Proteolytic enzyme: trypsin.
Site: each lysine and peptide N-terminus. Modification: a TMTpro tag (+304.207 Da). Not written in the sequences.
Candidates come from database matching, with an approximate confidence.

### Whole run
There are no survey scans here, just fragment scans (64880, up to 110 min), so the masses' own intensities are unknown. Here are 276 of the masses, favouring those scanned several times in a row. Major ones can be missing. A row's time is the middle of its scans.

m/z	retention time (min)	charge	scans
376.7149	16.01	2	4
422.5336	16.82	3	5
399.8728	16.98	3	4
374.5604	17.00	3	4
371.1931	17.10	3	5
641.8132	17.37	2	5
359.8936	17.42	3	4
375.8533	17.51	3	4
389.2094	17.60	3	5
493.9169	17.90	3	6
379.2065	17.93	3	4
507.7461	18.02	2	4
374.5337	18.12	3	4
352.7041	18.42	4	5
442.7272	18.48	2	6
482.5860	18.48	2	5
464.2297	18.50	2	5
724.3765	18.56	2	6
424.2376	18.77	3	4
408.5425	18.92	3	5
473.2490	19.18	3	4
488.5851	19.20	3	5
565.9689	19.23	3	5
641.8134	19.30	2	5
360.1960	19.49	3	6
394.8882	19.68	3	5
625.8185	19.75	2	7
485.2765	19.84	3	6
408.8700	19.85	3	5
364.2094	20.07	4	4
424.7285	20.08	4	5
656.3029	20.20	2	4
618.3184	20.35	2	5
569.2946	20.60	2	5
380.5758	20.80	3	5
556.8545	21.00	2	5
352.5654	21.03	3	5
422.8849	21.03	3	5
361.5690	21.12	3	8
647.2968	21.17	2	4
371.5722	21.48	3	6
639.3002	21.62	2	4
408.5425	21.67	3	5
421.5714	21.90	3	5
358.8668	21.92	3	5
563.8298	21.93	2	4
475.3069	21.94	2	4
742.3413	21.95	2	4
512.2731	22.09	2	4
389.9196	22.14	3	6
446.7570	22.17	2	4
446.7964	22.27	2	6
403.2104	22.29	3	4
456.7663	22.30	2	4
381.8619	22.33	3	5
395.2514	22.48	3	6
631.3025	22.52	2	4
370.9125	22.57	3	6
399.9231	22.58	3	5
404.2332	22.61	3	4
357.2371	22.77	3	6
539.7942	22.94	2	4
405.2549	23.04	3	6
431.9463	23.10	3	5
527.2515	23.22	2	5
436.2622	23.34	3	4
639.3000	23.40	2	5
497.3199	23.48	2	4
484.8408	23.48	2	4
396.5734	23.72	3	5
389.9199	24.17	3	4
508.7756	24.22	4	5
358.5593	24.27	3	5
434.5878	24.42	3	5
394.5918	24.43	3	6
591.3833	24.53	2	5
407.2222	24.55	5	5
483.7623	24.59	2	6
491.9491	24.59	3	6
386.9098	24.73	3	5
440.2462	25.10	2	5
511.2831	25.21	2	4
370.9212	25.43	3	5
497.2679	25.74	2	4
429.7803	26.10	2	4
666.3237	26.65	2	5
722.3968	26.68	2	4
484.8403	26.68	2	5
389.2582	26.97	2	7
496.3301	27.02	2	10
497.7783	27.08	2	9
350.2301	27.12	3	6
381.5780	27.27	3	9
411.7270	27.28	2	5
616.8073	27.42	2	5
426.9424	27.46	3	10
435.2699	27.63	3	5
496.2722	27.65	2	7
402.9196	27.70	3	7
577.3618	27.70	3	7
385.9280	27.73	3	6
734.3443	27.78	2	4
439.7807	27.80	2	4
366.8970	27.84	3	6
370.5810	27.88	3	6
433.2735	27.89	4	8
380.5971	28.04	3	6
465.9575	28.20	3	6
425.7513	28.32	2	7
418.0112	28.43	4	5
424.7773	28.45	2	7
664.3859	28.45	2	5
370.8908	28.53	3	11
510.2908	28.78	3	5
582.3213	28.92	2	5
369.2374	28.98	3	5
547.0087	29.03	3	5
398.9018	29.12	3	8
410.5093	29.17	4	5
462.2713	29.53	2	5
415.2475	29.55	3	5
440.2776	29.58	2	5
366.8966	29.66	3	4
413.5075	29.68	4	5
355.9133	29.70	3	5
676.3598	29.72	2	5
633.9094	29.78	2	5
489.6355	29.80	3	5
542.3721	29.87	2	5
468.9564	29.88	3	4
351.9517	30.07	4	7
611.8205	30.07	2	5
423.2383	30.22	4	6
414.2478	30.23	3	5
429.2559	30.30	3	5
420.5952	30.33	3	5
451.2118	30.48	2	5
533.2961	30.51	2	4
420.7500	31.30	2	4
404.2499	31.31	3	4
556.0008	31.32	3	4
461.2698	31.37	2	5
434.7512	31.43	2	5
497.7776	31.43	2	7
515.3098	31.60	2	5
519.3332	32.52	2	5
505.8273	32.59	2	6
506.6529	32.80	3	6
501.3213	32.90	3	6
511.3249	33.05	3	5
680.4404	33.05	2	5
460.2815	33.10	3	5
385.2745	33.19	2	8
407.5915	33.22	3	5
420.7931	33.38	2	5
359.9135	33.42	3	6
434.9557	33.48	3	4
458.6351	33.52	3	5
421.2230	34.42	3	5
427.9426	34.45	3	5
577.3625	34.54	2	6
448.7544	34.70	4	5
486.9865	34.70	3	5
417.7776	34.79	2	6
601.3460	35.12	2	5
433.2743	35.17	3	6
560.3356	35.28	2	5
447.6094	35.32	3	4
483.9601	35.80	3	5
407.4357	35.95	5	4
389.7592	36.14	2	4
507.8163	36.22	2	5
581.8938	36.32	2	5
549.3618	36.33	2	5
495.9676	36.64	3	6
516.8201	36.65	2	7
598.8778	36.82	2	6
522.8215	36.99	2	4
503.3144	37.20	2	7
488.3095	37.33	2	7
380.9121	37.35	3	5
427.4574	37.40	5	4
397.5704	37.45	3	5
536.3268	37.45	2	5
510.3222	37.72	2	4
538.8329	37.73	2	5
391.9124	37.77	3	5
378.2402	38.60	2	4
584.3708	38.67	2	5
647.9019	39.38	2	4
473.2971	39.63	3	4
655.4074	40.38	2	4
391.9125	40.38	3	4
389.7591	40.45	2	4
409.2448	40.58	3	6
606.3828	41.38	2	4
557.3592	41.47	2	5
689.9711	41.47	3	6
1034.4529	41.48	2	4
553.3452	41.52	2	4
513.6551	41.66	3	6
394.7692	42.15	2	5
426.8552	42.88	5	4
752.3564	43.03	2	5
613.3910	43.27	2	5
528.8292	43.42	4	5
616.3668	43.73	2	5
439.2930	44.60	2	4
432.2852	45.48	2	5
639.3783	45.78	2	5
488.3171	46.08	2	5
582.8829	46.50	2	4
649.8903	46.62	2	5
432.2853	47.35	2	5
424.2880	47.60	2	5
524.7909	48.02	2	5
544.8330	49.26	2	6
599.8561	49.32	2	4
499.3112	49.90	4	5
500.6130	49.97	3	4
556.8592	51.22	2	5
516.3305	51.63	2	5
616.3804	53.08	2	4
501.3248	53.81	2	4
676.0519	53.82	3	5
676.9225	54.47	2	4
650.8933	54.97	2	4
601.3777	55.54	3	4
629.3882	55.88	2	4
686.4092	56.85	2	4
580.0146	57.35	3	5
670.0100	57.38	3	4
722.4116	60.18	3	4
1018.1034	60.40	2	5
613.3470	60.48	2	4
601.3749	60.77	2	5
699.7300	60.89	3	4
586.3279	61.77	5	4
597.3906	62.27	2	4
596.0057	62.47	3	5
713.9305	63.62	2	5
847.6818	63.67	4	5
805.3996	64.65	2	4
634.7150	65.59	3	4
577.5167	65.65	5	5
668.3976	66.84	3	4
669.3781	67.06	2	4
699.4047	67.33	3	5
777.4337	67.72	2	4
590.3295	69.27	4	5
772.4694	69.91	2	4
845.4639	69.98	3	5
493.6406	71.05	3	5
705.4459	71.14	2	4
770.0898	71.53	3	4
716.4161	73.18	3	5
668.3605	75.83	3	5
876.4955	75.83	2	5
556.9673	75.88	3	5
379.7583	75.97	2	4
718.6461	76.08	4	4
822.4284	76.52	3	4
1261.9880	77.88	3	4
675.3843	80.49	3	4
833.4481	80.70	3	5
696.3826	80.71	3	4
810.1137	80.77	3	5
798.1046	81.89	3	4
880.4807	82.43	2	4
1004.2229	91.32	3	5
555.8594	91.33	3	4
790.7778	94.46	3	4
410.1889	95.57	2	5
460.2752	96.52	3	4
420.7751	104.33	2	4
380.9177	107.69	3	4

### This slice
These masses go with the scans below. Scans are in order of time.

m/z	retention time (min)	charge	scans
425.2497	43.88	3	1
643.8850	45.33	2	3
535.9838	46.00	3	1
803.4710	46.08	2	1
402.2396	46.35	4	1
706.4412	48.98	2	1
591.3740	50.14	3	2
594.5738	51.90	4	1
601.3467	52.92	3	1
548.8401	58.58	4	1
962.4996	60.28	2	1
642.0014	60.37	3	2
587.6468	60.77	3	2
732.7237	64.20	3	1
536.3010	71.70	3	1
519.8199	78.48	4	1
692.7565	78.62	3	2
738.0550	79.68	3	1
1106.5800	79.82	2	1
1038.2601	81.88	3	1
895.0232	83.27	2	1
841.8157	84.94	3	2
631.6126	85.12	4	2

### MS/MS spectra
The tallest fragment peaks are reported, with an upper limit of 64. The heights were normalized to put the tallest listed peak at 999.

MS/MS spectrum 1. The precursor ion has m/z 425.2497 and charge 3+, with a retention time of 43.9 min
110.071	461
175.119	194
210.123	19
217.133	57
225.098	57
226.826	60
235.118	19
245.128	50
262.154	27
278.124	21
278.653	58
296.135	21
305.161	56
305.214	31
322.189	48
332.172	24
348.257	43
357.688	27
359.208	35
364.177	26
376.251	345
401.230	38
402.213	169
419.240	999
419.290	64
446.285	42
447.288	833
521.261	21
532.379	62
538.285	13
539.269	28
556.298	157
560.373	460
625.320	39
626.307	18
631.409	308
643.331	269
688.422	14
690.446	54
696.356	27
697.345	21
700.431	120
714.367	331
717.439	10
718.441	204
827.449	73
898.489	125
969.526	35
Hits:
1. AAIASHPFR (very high)
Peak identities:
110.071: H immonium
175.119: y1
210.123: y3++
217.133: internal PF-CO
225.098: internal SH
235.118: internal HP
245.128: internal PF
278.124: internal ASH-H2O
278.653: y4++
296.135: internal ASH
305.161: y2-NH3
305.214: tag ion
322.189: y2
348.257: a1
357.688: y6++
376.251: b1
401.230: y3-H2O
402.213: y3-NH3
419.240: y3
419.290: a2
447.288: b2
532.379: a3
538.285: y4-H2O
539.269: y4-NH3
556.298: y4
560.373: b3
625.320: y5-H2O
626.307: y5-NH3
631.409: b4
643.331: y5
690.446: a5
696.356: y6-H2O
697.345: y6-NH3
700.431: b5-H2O
714.367: y6
718.441: b5
827.449: y7
898.489: y8

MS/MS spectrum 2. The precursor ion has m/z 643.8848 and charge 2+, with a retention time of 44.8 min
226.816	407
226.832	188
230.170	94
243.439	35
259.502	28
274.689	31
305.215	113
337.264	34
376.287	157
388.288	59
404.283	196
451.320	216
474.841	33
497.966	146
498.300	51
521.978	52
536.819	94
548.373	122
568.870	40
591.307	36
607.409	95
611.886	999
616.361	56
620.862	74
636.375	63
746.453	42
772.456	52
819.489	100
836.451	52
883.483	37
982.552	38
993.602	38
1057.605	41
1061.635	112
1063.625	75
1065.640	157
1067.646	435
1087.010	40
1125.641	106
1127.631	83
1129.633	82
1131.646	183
Hits: unknown

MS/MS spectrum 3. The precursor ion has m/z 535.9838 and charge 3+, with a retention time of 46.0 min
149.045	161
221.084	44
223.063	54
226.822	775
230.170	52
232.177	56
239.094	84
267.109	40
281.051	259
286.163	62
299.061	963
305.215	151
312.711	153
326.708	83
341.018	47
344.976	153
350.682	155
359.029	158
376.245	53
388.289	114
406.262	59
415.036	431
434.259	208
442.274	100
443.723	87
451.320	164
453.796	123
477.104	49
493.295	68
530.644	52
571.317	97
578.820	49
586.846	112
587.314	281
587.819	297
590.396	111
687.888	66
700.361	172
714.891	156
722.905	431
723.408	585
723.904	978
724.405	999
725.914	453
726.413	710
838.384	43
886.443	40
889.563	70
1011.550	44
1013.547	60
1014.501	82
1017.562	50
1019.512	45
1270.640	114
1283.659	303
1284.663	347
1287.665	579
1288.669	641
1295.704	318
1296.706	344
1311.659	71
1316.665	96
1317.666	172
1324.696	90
Hits:
1. EHEWLRK (high)
Peak identities:
286.163: b2++
305.215: tag ion
350.682: b3++
406.262: a1
434.259: b1
443.723: b4++
451.320: y1
453.796: y4++
571.317: b2
586.846: y6++
590.396: y2-NH3
700.361: b3
886.443: b4
889.563: y4-NH3

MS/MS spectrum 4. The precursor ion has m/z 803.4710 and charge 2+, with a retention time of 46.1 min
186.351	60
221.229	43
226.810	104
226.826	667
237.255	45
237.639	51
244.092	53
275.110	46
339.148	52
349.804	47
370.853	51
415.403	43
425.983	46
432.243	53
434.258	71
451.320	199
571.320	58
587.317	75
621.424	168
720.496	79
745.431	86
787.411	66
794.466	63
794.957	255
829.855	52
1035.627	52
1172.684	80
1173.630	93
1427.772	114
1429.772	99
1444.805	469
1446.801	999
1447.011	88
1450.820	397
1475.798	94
The same neutral mass as scan 3, at another charge and at about the same time. Recurring here: that scan's b1, b2 and y1.
Hits:
1. EHEWLRK (high)
Peak identities:
434.258: b1
451.320: y1
571.320: b2
720.496: y3
794.466: p-H2O++
794.957: p-NH3++
1035.627: y5
1172.684: y6

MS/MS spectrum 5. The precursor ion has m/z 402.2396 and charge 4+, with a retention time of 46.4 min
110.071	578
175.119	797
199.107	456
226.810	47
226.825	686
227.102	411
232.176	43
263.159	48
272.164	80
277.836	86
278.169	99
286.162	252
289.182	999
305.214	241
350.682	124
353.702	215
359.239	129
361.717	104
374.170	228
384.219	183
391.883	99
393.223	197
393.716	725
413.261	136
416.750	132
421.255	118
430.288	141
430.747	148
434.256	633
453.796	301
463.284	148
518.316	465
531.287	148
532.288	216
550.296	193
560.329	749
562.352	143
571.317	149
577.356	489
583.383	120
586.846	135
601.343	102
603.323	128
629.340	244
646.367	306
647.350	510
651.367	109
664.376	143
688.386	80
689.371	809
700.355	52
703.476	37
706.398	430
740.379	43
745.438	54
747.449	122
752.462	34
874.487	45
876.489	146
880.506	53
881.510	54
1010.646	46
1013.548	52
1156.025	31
The same neutral mass as scan 3, in a different charge state and at about the same time. Shared peaks include scan 3's b1, b2, b2++, b3, b3++, y4++ and y6++.
Hits:
1. EHEWLRK (high)
Peak identities:
110.071: H immonium
286.162: b2++
305.214: tag ion
350.682: b3++
434.256: b1
453.796: y4++
518.316: y5++
571.317: b2
586.846: y6++
700.355: b3
703.476: y3-NH3

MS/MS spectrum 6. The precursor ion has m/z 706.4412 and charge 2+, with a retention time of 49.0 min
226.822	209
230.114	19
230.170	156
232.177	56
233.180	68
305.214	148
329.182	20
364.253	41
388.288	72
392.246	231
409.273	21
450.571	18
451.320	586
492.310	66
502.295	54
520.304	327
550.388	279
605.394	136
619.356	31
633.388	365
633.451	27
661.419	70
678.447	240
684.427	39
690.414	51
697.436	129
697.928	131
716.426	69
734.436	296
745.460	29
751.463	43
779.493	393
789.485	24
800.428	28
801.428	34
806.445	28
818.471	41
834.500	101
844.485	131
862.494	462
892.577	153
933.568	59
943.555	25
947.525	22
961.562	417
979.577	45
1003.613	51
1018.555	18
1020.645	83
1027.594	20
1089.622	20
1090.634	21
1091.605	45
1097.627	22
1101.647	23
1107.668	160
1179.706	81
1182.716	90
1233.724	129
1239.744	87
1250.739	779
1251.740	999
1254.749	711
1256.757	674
Hits:
1. SQLTQVK (high)
Peak identities:
230.114: internal TQ
305.214: tag ion
329.182: internal TQV
364.253: a1
392.246: b1
451.320: y1
492.310: a2
502.295: b2-H2O
520.304: b2
550.388: y2
605.394: a3
633.388: b3
661.419: y3-NH3
678.447: y3
697.436: p-H2O++
697.928: p-NH3++
716.426: b4-H2O
734.436: b4
779.493: y4
834.500: a5
844.485: b5-H2O
862.494: b5
892.577: y5
933.568: a6
943.555: b6-H2O
961.562: b6
1003.613: y6-NH3
1020.645: y6

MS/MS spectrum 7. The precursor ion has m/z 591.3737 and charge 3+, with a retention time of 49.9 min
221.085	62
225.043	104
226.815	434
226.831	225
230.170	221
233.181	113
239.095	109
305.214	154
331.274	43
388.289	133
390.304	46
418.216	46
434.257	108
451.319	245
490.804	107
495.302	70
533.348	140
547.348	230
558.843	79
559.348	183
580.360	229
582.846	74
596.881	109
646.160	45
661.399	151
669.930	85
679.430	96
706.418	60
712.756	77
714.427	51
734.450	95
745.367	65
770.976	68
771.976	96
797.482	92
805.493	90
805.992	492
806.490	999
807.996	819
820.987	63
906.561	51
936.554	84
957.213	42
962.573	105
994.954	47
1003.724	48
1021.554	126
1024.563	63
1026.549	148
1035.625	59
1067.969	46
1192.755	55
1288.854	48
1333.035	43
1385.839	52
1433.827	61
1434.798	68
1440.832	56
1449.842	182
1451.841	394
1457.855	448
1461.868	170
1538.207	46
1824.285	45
Hits:
1. EKNLVEK (very high)
Peak identities:
305.214: tag ion
434.257: b1
451.319: y1
490.804: b3++
547.348: b4++
580.360: y2
596.881: b5++
661.399: b6++
669.930: y6++
679.430: y3
906.561: y5
1192.755: b5

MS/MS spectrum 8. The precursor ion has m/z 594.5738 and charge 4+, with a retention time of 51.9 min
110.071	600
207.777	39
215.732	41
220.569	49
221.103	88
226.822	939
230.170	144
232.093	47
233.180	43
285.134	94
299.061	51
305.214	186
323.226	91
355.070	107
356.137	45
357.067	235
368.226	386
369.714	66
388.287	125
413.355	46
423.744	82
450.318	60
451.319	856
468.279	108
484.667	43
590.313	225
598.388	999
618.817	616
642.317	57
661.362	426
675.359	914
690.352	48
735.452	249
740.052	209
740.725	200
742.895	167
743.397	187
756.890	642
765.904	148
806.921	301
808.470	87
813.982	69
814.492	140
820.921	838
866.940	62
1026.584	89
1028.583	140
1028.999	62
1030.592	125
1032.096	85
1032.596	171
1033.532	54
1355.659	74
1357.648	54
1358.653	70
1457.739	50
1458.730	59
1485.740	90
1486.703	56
Hits:
1. YNRPSQEGLYQHFK (very high)
Peak identities:
110.071: H immonium
285.134: internal HF
305.214: tag ion
368.226: y3++
369.714: b3++
423.744: y4-NH3++
451.319: y1
468.279: b1
590.313: b7++
598.388: y2
618.817: b8++
675.359: b9++
735.452: y3
756.890: b10++
820.921: b11++
1033.532: b6-NH3

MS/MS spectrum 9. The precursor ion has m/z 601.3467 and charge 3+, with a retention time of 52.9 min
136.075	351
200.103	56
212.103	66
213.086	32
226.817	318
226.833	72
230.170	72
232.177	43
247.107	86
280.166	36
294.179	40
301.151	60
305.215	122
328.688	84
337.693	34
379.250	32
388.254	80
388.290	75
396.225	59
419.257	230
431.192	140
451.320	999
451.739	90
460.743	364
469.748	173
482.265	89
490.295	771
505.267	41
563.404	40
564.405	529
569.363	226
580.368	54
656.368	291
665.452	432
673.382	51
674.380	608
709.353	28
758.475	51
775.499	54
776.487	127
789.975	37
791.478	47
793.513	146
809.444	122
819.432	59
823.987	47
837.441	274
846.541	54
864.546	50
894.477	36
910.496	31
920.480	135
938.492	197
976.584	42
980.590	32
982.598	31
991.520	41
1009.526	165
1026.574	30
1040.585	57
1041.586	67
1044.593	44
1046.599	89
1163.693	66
Hits:
1. NAPSYTAQTLK (very high)
Peak identities:
136.075: Y immonium
200.103: internal AQ
301.151: internal TAQ
305.215: tag ion
388.254: y4-H2O++
419.257: b1
451.320: y1
490.295: b2
564.405: y2
656.368: b4-H2O
665.452: y3
674.380: b4
775.499: y4-H2O
776.487: y4-NH3
793.513: y4
809.444: a5
819.432: b5-H2O
837.441: b5
846.541: y5-H2O
864.546: y5
910.496: a6
920.480: b6-H2O
938.492: b6
991.520: b7-H2O
1009.526: b7

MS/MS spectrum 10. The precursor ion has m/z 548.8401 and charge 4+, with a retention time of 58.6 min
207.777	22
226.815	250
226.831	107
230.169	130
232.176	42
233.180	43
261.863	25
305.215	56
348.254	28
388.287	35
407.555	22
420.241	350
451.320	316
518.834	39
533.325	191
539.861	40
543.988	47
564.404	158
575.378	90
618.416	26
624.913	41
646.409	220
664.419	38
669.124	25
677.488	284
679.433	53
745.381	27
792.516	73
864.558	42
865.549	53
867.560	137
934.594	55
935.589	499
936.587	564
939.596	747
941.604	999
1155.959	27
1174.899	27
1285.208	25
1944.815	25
Hits: no confident match

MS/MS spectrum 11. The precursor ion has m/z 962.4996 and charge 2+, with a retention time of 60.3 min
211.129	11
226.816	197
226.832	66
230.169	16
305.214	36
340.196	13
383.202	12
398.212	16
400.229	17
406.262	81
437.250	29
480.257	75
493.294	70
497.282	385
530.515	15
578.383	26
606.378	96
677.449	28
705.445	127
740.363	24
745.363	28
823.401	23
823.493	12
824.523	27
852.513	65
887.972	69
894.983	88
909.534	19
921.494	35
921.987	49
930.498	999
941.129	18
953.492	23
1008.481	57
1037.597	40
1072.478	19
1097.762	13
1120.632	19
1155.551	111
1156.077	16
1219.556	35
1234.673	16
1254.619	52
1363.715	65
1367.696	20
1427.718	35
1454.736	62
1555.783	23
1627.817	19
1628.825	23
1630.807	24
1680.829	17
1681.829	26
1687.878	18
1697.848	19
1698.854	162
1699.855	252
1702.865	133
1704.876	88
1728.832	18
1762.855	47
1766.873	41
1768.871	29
Hits:
1. TSLVFGQM(ox)NEPPGAR (very high)
Peak identities:
305.214: tag ion
383.202: y4-NH3
400.229: y4
406.262: b1
480.257: y5-NH3
493.294: b2
497.282: y5
578.383: a3
606.378: b3
677.449: a4
705.445: b4
740.363: y7
823.401: y8-CH4SO
824.523: a5
852.513: b5
909.534: b6
930.498: p-CH4SO++
953.492: p-H2O++
1008.481: y10-CH4SO
1037.597: b7
1072.478: y10
1120.632: b8-CH4SO
1155.551: y11-CH4SO
1219.556: y11
1234.673: b9-CH4SO
1254.619: y12-CH4SO
1363.715: b10-CH4SO
1367.696: y13-CH4SO
1427.718: b10
1454.736: y14-CH4SO

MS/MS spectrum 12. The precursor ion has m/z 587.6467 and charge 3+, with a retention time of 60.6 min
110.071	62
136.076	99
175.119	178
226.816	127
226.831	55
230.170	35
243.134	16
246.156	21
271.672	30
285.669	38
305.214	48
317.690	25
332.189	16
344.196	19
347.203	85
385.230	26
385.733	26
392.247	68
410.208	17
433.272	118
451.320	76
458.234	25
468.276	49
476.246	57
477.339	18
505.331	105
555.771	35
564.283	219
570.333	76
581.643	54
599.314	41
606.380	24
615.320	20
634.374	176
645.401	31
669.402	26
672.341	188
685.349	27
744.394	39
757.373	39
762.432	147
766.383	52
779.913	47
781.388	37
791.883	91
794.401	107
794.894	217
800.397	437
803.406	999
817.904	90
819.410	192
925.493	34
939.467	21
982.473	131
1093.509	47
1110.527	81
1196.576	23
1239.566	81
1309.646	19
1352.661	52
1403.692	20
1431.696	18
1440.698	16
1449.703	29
Hits:
1. SLEQYFGRETAR (very high)
Peak identities:
136.076: Y immonium
175.119: y1
246.156: y2
305.214: tag ion
347.203: y3
392.247: b1
410.208: y7-NH3++
458.234: y4-H2O
476.246: y4
477.339: a2
505.331: b2
555.771: y9-NH3++
564.283: y9++
581.643: p-H2O+++
606.380: a3
615.320: y5-NH3
634.374: b3
672.341: y6-NH3
685.349: y11++
762.432: b4
819.410: y7-NH3
925.493: b5
982.473: y8-NH3
1110.527: y9-NH3
1239.566: y10-NH3
1352.661: y11-NH3

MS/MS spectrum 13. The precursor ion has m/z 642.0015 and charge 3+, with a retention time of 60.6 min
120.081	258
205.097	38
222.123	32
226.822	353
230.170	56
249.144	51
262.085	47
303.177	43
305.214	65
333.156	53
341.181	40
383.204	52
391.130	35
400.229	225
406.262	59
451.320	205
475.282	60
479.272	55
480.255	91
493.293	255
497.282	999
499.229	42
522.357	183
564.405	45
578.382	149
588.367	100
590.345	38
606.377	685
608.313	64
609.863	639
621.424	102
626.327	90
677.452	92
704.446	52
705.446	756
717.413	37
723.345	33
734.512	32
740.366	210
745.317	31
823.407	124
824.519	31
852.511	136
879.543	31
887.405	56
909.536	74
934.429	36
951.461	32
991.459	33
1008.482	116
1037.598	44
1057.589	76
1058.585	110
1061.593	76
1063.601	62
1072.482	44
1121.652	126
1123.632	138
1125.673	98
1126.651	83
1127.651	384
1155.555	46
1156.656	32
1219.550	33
The same neutral mass as scan 11, in a different charge state and at about the same time. The peaks in common include that scan's b5, b6, b7, y4, y5, y7, y10 and y11.
Hits:
1. TSLVFGQM(ox)NEPPGAR (very high)
Peak identities:
120.081: F immonium
205.097: internal FG
249.144: y5++
262.085: internal M(ox)N
303.177: y3
305.214: tag ion
333.156: internal FGQ
383.204: y4-NH3
391.130: internal M(ox)NE
400.229: y4
406.262: b1
475.282: b2-H2O
480.255: y5-NH3
493.293: b2
497.282: y5
499.229: y9-H2O++
578.382: a3
588.367: b3-H2O
606.377: b3
608.313: y6-H2O
626.327: y6
677.452: a4
705.446: b4
723.345: y7-NH3
740.366: y7
823.407: y8-CH4SO
824.519: a5
852.511: b5
887.405: y8
909.536: b6
951.461: y9-CH4SO
1008.482: y10-CH4SO
1037.598: b7
1072.482: y10
1155.555: y11-CH4SO
1219.550: y11

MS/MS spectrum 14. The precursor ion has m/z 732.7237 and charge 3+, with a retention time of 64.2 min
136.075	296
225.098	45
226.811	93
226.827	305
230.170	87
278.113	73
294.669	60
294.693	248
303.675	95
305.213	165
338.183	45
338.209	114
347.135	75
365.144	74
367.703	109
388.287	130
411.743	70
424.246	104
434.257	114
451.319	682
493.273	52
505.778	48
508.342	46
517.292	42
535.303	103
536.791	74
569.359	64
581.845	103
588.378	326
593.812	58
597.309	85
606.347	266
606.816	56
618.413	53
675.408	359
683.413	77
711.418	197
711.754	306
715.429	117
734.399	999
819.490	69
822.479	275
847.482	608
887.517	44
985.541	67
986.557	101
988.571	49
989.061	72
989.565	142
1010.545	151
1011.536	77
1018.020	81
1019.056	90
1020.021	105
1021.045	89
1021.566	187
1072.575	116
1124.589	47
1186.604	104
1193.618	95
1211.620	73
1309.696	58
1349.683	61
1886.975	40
Hits:
1. ETAQIYNSYFSHK (very high)
Peak identities:
136.075: Y immonium
225.098: internal SH
278.113: internal YN
294.693: y2++
305.213: tag ion
338.209: y3++
347.135: internal YNS-H2O
365.144: internal YNS
411.743: y4++
434.257: b1
451.319: y1
493.273: y5++
517.292: b2-H2O
535.303: b2
536.791: y6++
588.378: y2
593.812: y7++
606.347: b3
675.408: y3
734.399: b4
819.490: a5
822.479: y4
847.482: b5
985.541: y5
1010.545: b6
1072.575: y6
1124.589: b7
1193.618: b8-H2O
1211.620: b8
1349.683: y8

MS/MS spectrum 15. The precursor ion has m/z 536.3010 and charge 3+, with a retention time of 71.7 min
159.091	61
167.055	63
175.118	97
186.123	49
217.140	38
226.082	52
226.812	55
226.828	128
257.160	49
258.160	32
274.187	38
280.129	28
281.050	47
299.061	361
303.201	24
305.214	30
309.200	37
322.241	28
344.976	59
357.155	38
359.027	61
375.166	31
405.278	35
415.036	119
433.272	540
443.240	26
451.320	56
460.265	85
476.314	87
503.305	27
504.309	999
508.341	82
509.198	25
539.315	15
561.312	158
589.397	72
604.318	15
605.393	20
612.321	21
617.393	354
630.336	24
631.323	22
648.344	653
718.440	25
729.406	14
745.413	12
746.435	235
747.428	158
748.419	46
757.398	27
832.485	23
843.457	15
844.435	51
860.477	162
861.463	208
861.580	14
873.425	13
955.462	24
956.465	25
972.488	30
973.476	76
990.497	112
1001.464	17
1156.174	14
Hits:
1. QALENVSTWVR (very high)
Peak identities:
159.091: W immonium
175.118: y1
257.160: y2-NH3
274.187: y2
305.214: tag ion
357.155: internal STW-H2O
375.166: internal STW
405.278: a1
433.272: b1
443.240: y3-NH3
460.265: y3
476.314: a2
504.309: b2
561.312: y4
589.397: a3
617.393: b3
630.336: y5-H2O
631.323: y5-NH3
648.344: y5
718.440: a4
729.406: b4-NH3
746.435: b4
832.485: a5
843.457: b5-NH3
844.435: y7-NH3
860.477: b5
861.463: y7
972.488: y8-H2O
973.476: y8-NH3
990.497: y8

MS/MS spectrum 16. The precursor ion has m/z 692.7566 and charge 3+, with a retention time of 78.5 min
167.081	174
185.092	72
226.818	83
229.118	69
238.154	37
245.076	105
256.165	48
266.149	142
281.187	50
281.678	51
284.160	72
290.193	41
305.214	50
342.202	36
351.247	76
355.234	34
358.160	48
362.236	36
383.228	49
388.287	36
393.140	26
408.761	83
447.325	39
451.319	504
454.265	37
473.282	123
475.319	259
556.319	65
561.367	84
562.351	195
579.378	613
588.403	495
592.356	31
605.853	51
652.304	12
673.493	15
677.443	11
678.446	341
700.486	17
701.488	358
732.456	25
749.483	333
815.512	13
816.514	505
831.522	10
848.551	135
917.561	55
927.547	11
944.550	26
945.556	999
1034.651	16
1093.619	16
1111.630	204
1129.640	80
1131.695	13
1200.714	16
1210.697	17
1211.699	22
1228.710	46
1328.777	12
Hits:
1. GIILDEPSVVAVQK (very high)
Peak identities:
167.081: internal PS-H2O
185.092: internal PS
229.118: internal LD
245.076: internal DE
266.149: internal PSV-H2O
281.678: y2-NH3++
284.160: internal PSV
290.193: y2++
305.214: tag ion
342.202: internal ILD
358.160: internal LDE
362.236: b1
383.228: internal PSVV
447.325: a2
451.319: y1
454.265: internal PSVVA
475.319: b2
561.367: y2-H2O
562.351: y2-NH3
579.378: y2
588.403: b3
673.493: a4
678.446: y3
701.488: b4
732.456: y4-NH3
749.483: y4
816.514: b5
831.522: y5-NH3
848.551: y5
917.561: a6
927.547: b6-H2O
945.556: b6
1034.651: y7
1111.630: b8-H2O
1129.640: b8
1131.695: y8
1200.714: a9
1210.697: b9-H2O
1211.699: b9-H2O isotope
1228.710: b9

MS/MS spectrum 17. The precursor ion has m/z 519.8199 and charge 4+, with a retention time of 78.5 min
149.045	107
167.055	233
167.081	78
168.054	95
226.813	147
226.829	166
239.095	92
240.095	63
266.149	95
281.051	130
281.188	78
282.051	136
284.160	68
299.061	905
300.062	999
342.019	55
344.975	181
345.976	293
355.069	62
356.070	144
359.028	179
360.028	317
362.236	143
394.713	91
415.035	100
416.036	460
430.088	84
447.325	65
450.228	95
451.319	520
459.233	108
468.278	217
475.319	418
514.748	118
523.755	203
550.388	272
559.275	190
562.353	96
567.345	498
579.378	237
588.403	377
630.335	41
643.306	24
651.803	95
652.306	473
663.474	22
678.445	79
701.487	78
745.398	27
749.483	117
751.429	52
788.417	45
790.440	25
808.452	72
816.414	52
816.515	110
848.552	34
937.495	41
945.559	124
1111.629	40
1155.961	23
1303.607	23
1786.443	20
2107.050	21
The same neutral mass as scan 16, at another charge and at about the same time. The peaks in common include that scan's b4, b5, b6, y1, y2, y3, y4 and y5.
Hits:
1. GIILDEPSVVAVQK (very high)
Peak identities:
266.149: internal PSV-H2O
284.160: internal PSV
362.236: b1
447.325: a2
451.319: y1
475.319: b2
562.353: y2-NH3
579.378: y2
588.403: b3
678.445: y3
701.487: b4
749.483: y4
816.515: b5
848.552: y5
945.559: b6
1111.629: b8-H2O
Apparently also in the isolation window: HMGWTEAADLIVK (4+, m/z 520.54): y2 550.388, b3 630.335, y3 663.474, b4 816.414, b9 1303.607

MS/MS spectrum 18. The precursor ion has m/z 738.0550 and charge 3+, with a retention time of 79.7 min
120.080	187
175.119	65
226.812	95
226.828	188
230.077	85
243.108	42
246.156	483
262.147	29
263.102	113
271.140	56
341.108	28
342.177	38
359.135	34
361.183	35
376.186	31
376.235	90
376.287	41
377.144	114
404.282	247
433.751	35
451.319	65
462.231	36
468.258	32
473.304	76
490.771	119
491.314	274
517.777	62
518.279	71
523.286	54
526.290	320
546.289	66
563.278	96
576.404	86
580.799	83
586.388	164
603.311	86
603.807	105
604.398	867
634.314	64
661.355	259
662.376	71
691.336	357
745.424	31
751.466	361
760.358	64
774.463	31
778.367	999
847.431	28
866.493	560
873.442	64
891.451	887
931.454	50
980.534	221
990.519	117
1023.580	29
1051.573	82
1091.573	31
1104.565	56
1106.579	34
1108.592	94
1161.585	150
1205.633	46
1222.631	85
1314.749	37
Hits:
1. VSIFDNAGNVISGATTDAR (very high)
Peak identities:
120.080: F immonium
175.119: y1
230.077: internal DN
243.108: internal NAG
246.156: y2
263.102: internal FD
271.140: internal GNV
342.177: internal AGNV
361.183: y3
376.186: internal IFD
376.287: a1
377.144: internal FDN
404.282: b1
462.231: y4
473.304: b2-H2O
491.314: b2
563.278: y5
576.404: a3
586.388: b3-H2O
604.398: b3
634.314: y6
691.336: y7
751.466: b4
760.358: y8-H2O
778.367: y8
866.493: b5
873.442: y9-H2O
891.451: y9
980.534: b6
990.519: y10
1023.580: a7
1051.573: b7
1091.573: b8-NH3
1104.565: y11
1106.579: p++
1108.592: b8
1161.585: y12
1222.631: b9

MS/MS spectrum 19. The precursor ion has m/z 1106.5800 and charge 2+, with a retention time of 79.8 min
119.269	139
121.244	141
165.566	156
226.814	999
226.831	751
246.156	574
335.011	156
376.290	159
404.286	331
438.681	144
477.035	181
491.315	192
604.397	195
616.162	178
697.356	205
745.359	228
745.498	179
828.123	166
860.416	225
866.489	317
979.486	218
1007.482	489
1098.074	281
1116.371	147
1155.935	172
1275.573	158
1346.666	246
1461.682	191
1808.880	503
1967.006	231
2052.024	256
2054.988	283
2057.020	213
Same neutral mass as scan 18, at another charge and at about the same time. The peaks in common include scan 18's b1, b2, b3, b5 and y2.
Hits:
1. VSIFDNAGNVISGATTDAR (high)
Peak identities:
246.156: y2
376.290: a1
404.286: b1
491.315: b2
604.397: b3
866.489: b5
1098.074: p-NH3++
1346.666: y14
1461.682: y15
1808.880: y18
1967.006: b17

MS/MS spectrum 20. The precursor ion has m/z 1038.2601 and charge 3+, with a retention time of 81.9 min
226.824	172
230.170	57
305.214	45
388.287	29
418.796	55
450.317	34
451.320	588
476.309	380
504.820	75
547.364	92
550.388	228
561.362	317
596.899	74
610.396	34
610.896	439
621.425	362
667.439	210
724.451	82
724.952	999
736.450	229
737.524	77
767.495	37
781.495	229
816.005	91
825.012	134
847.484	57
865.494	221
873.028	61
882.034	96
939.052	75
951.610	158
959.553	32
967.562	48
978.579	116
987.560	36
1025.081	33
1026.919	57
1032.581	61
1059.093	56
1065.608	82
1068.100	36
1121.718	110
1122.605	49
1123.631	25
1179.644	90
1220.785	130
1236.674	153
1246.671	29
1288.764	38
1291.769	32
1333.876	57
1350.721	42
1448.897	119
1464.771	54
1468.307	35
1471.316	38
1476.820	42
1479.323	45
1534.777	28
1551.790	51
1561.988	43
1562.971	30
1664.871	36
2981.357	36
Hits:
1. KVDGLVLDLSNNGGGSLEDAVK (very high)
Peak identities:
305.214: tag ion
418.796: b2++
451.320: y1
476.309: b3++
504.820: b4++
550.388: y2
561.362: b5++
610.896: b6++
621.425: y3
667.439: b7++
724.952: b8++
736.450: y4
781.495: b9++
816.005: b10-H2O++
825.012: b10++
847.484: y5-H2O
865.494: y5
873.028: b11-H2O++
882.034: b11++
939.052: b12++
951.610: b3
967.562: b13++
978.579: y6
987.560: b14-NH3++
1032.581: p-NH3+++
1059.093: b16-H2O++
1065.608: y7
1068.100: b16++
1121.718: b5
1179.644: y9
1220.785: b6
1236.674: y10
1246.671: b19++
1333.876: b7
1350.721: y11
1448.897: b8
1464.771: y12
1534.777: y13-NH3
1551.790: y13
1561.988: b9
1664.871: y14

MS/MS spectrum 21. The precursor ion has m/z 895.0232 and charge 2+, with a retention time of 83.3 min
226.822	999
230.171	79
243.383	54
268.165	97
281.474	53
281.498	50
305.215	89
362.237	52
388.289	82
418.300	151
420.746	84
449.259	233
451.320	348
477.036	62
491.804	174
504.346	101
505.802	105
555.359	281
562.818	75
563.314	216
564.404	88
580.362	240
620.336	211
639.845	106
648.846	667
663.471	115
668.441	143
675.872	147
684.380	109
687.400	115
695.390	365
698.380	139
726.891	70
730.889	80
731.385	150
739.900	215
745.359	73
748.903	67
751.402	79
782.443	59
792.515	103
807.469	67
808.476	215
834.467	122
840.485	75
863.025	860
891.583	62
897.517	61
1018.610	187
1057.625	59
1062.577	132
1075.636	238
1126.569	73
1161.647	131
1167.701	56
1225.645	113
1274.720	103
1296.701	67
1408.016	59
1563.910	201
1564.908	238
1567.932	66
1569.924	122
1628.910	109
Hits:
1. GM(ox)IEFVEVLK (high)
Peak identities:
305.215: tag ion
362.237: b1
451.320: y1
564.404: y2
663.471: y3
687.400: b4-CH4SO
751.402: b4
792.515: y4
834.467: b5-CH4SO
863.025: p-CH4SO++
891.583: y5
1062.577: b7-CH4SO
1126.569: b7
1161.647: b8-CH4SO
1167.701: y7
1225.645: b8
Apparently also in the isolation window: LHIGDGLDNGVTIGPLIDEK (3+, m/z 895.50): b2 555.359, y2 580.362, b3 668.441, y3 695.390, y4 808.476, b5 840.485, b6 897.517, y6 1018.610, y7 1075.636

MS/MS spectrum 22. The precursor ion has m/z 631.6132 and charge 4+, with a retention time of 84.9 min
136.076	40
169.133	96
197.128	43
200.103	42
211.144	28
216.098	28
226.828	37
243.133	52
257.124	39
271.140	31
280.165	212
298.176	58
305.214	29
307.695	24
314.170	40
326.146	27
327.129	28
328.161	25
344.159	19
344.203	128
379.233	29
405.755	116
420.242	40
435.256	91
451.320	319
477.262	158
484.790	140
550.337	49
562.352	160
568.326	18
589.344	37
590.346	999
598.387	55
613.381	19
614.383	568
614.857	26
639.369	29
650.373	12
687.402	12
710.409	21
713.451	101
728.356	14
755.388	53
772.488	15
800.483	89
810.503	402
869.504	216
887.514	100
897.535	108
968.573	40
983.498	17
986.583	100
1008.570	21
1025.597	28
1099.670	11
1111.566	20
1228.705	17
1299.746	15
Hits:
1. DGIPLSVIEAAQQSPVYK (very high)
Peak identities:
136.076: Y immonium
169.133: internal PV-CO
197.128: internal PV
200.103: internal AQ
211.144: internal IP
216.098: internal QS
243.133: internal IE
257.124: internal QQ
271.140: internal AAQ
280.165: internal PLS-H2O
298.176: internal PLS
305.214: tag ion
307.695: y2++
314.170: internal IEA
326.146: internal QQS-H2O
328.161: internal AQQ
344.159: internal QQS
405.755: y4++
420.242: b1
451.320: y1
477.262: b2
562.352: a3
568.326: y7-H2O++
590.346: b3
614.383: y2
639.369: internal PLSVIE
687.402: b4
713.451: y3
772.488: a5
800.483: b5
810.503: y4
869.504: b6-H2O
887.514: b6
897.535: y5
968.573: b7-H2O
986.583: b7
1008.570: y6-NH3
1025.597: y6
1099.670: b8
1228.705: b9
1299.746: b10

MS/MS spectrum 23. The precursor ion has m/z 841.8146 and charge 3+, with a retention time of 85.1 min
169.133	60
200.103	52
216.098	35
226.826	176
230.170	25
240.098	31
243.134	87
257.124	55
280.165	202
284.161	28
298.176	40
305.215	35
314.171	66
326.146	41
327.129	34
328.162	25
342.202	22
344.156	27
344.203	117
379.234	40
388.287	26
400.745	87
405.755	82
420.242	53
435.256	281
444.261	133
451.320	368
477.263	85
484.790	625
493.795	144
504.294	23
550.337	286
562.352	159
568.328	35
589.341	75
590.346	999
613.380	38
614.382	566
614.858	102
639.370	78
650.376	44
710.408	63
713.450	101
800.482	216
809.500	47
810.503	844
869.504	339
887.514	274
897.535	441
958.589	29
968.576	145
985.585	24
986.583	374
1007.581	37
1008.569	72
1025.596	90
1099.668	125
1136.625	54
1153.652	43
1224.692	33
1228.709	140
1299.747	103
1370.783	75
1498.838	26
The same neutral mass as scan 22, in a different charge state and at about the same time. Shared peaks include that scan's b10, y1, y2, y3, y4, y4++, y5 and y6.
Hits:
1. DGIPLSVIEAAQQSPVYK (very high)
Peak identities:
200.103: internal AQ
216.098: internal QS
243.134: internal IE
257.124: internal QQ
280.165: internal PLS-H2O
284.161: internal SPV
298.176: internal PLS
305.215: tag ion
314.171: internal IEA
326.146: internal QQS-H2O
328.162: internal AQQ
342.202: internal VIE
344.156: internal QQS
405.755: y4++
420.242: b1
451.320: y1
477.263: b2
504.294: y6-H2O++
562.352: a3
568.328: y7-H2O++
590.346: b3
614.382: y2
639.370: internal PLSVIE
713.450: y3
800.482: b5
810.503: y4
869.504: b6-H2O
887.514: b6
897.535: y5
958.589: a7
968.576: b7-H2O
986.583: b7
1007.581: y6-H2O
1008.569: y6-NH3
1025.596: y6
1099.668: b8
1136.625: y7-NH3
1153.652: y7
1224.692: y8
1228.709: b9
1299.747: b10
1370.783: b11
1498.838: b12

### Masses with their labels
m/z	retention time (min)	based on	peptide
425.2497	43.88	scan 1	AAIASHPFR
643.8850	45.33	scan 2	not assigned
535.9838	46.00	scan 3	EHEWLRK
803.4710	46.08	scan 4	EHEWLRK
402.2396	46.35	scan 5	EHEWLRK
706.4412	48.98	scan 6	SQLTQVK
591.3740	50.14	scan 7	EKNLVEK
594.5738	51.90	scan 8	YNRPSQEGLYQHFK
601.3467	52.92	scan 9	NAPSYTAQTLK
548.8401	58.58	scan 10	not assigned
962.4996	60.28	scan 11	TSLVFGQM(ox)NEPPGAR
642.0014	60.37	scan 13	TSLVFGQM(ox)NEPPGAR
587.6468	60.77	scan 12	SLEQYFGRETAR
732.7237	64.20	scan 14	ETAQIYNSYFSHK
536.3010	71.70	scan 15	QALENVSTWVR
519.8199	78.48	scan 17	GIILDEPSVVAVQK
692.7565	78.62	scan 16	GIILDEPSVVAVQK
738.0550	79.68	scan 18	VSIFDNAGNVISGATTDAR
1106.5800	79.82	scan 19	VSIFDNAGNVISGATTDAR
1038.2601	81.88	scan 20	KVDGLVLDLSNNGGGSLEDAVK
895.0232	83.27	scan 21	GM(ox)IEFVEVLK
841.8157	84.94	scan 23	DGIPLSVIEAAQQSPVYK
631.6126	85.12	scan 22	DGIPLSVIEAAQQSPVYK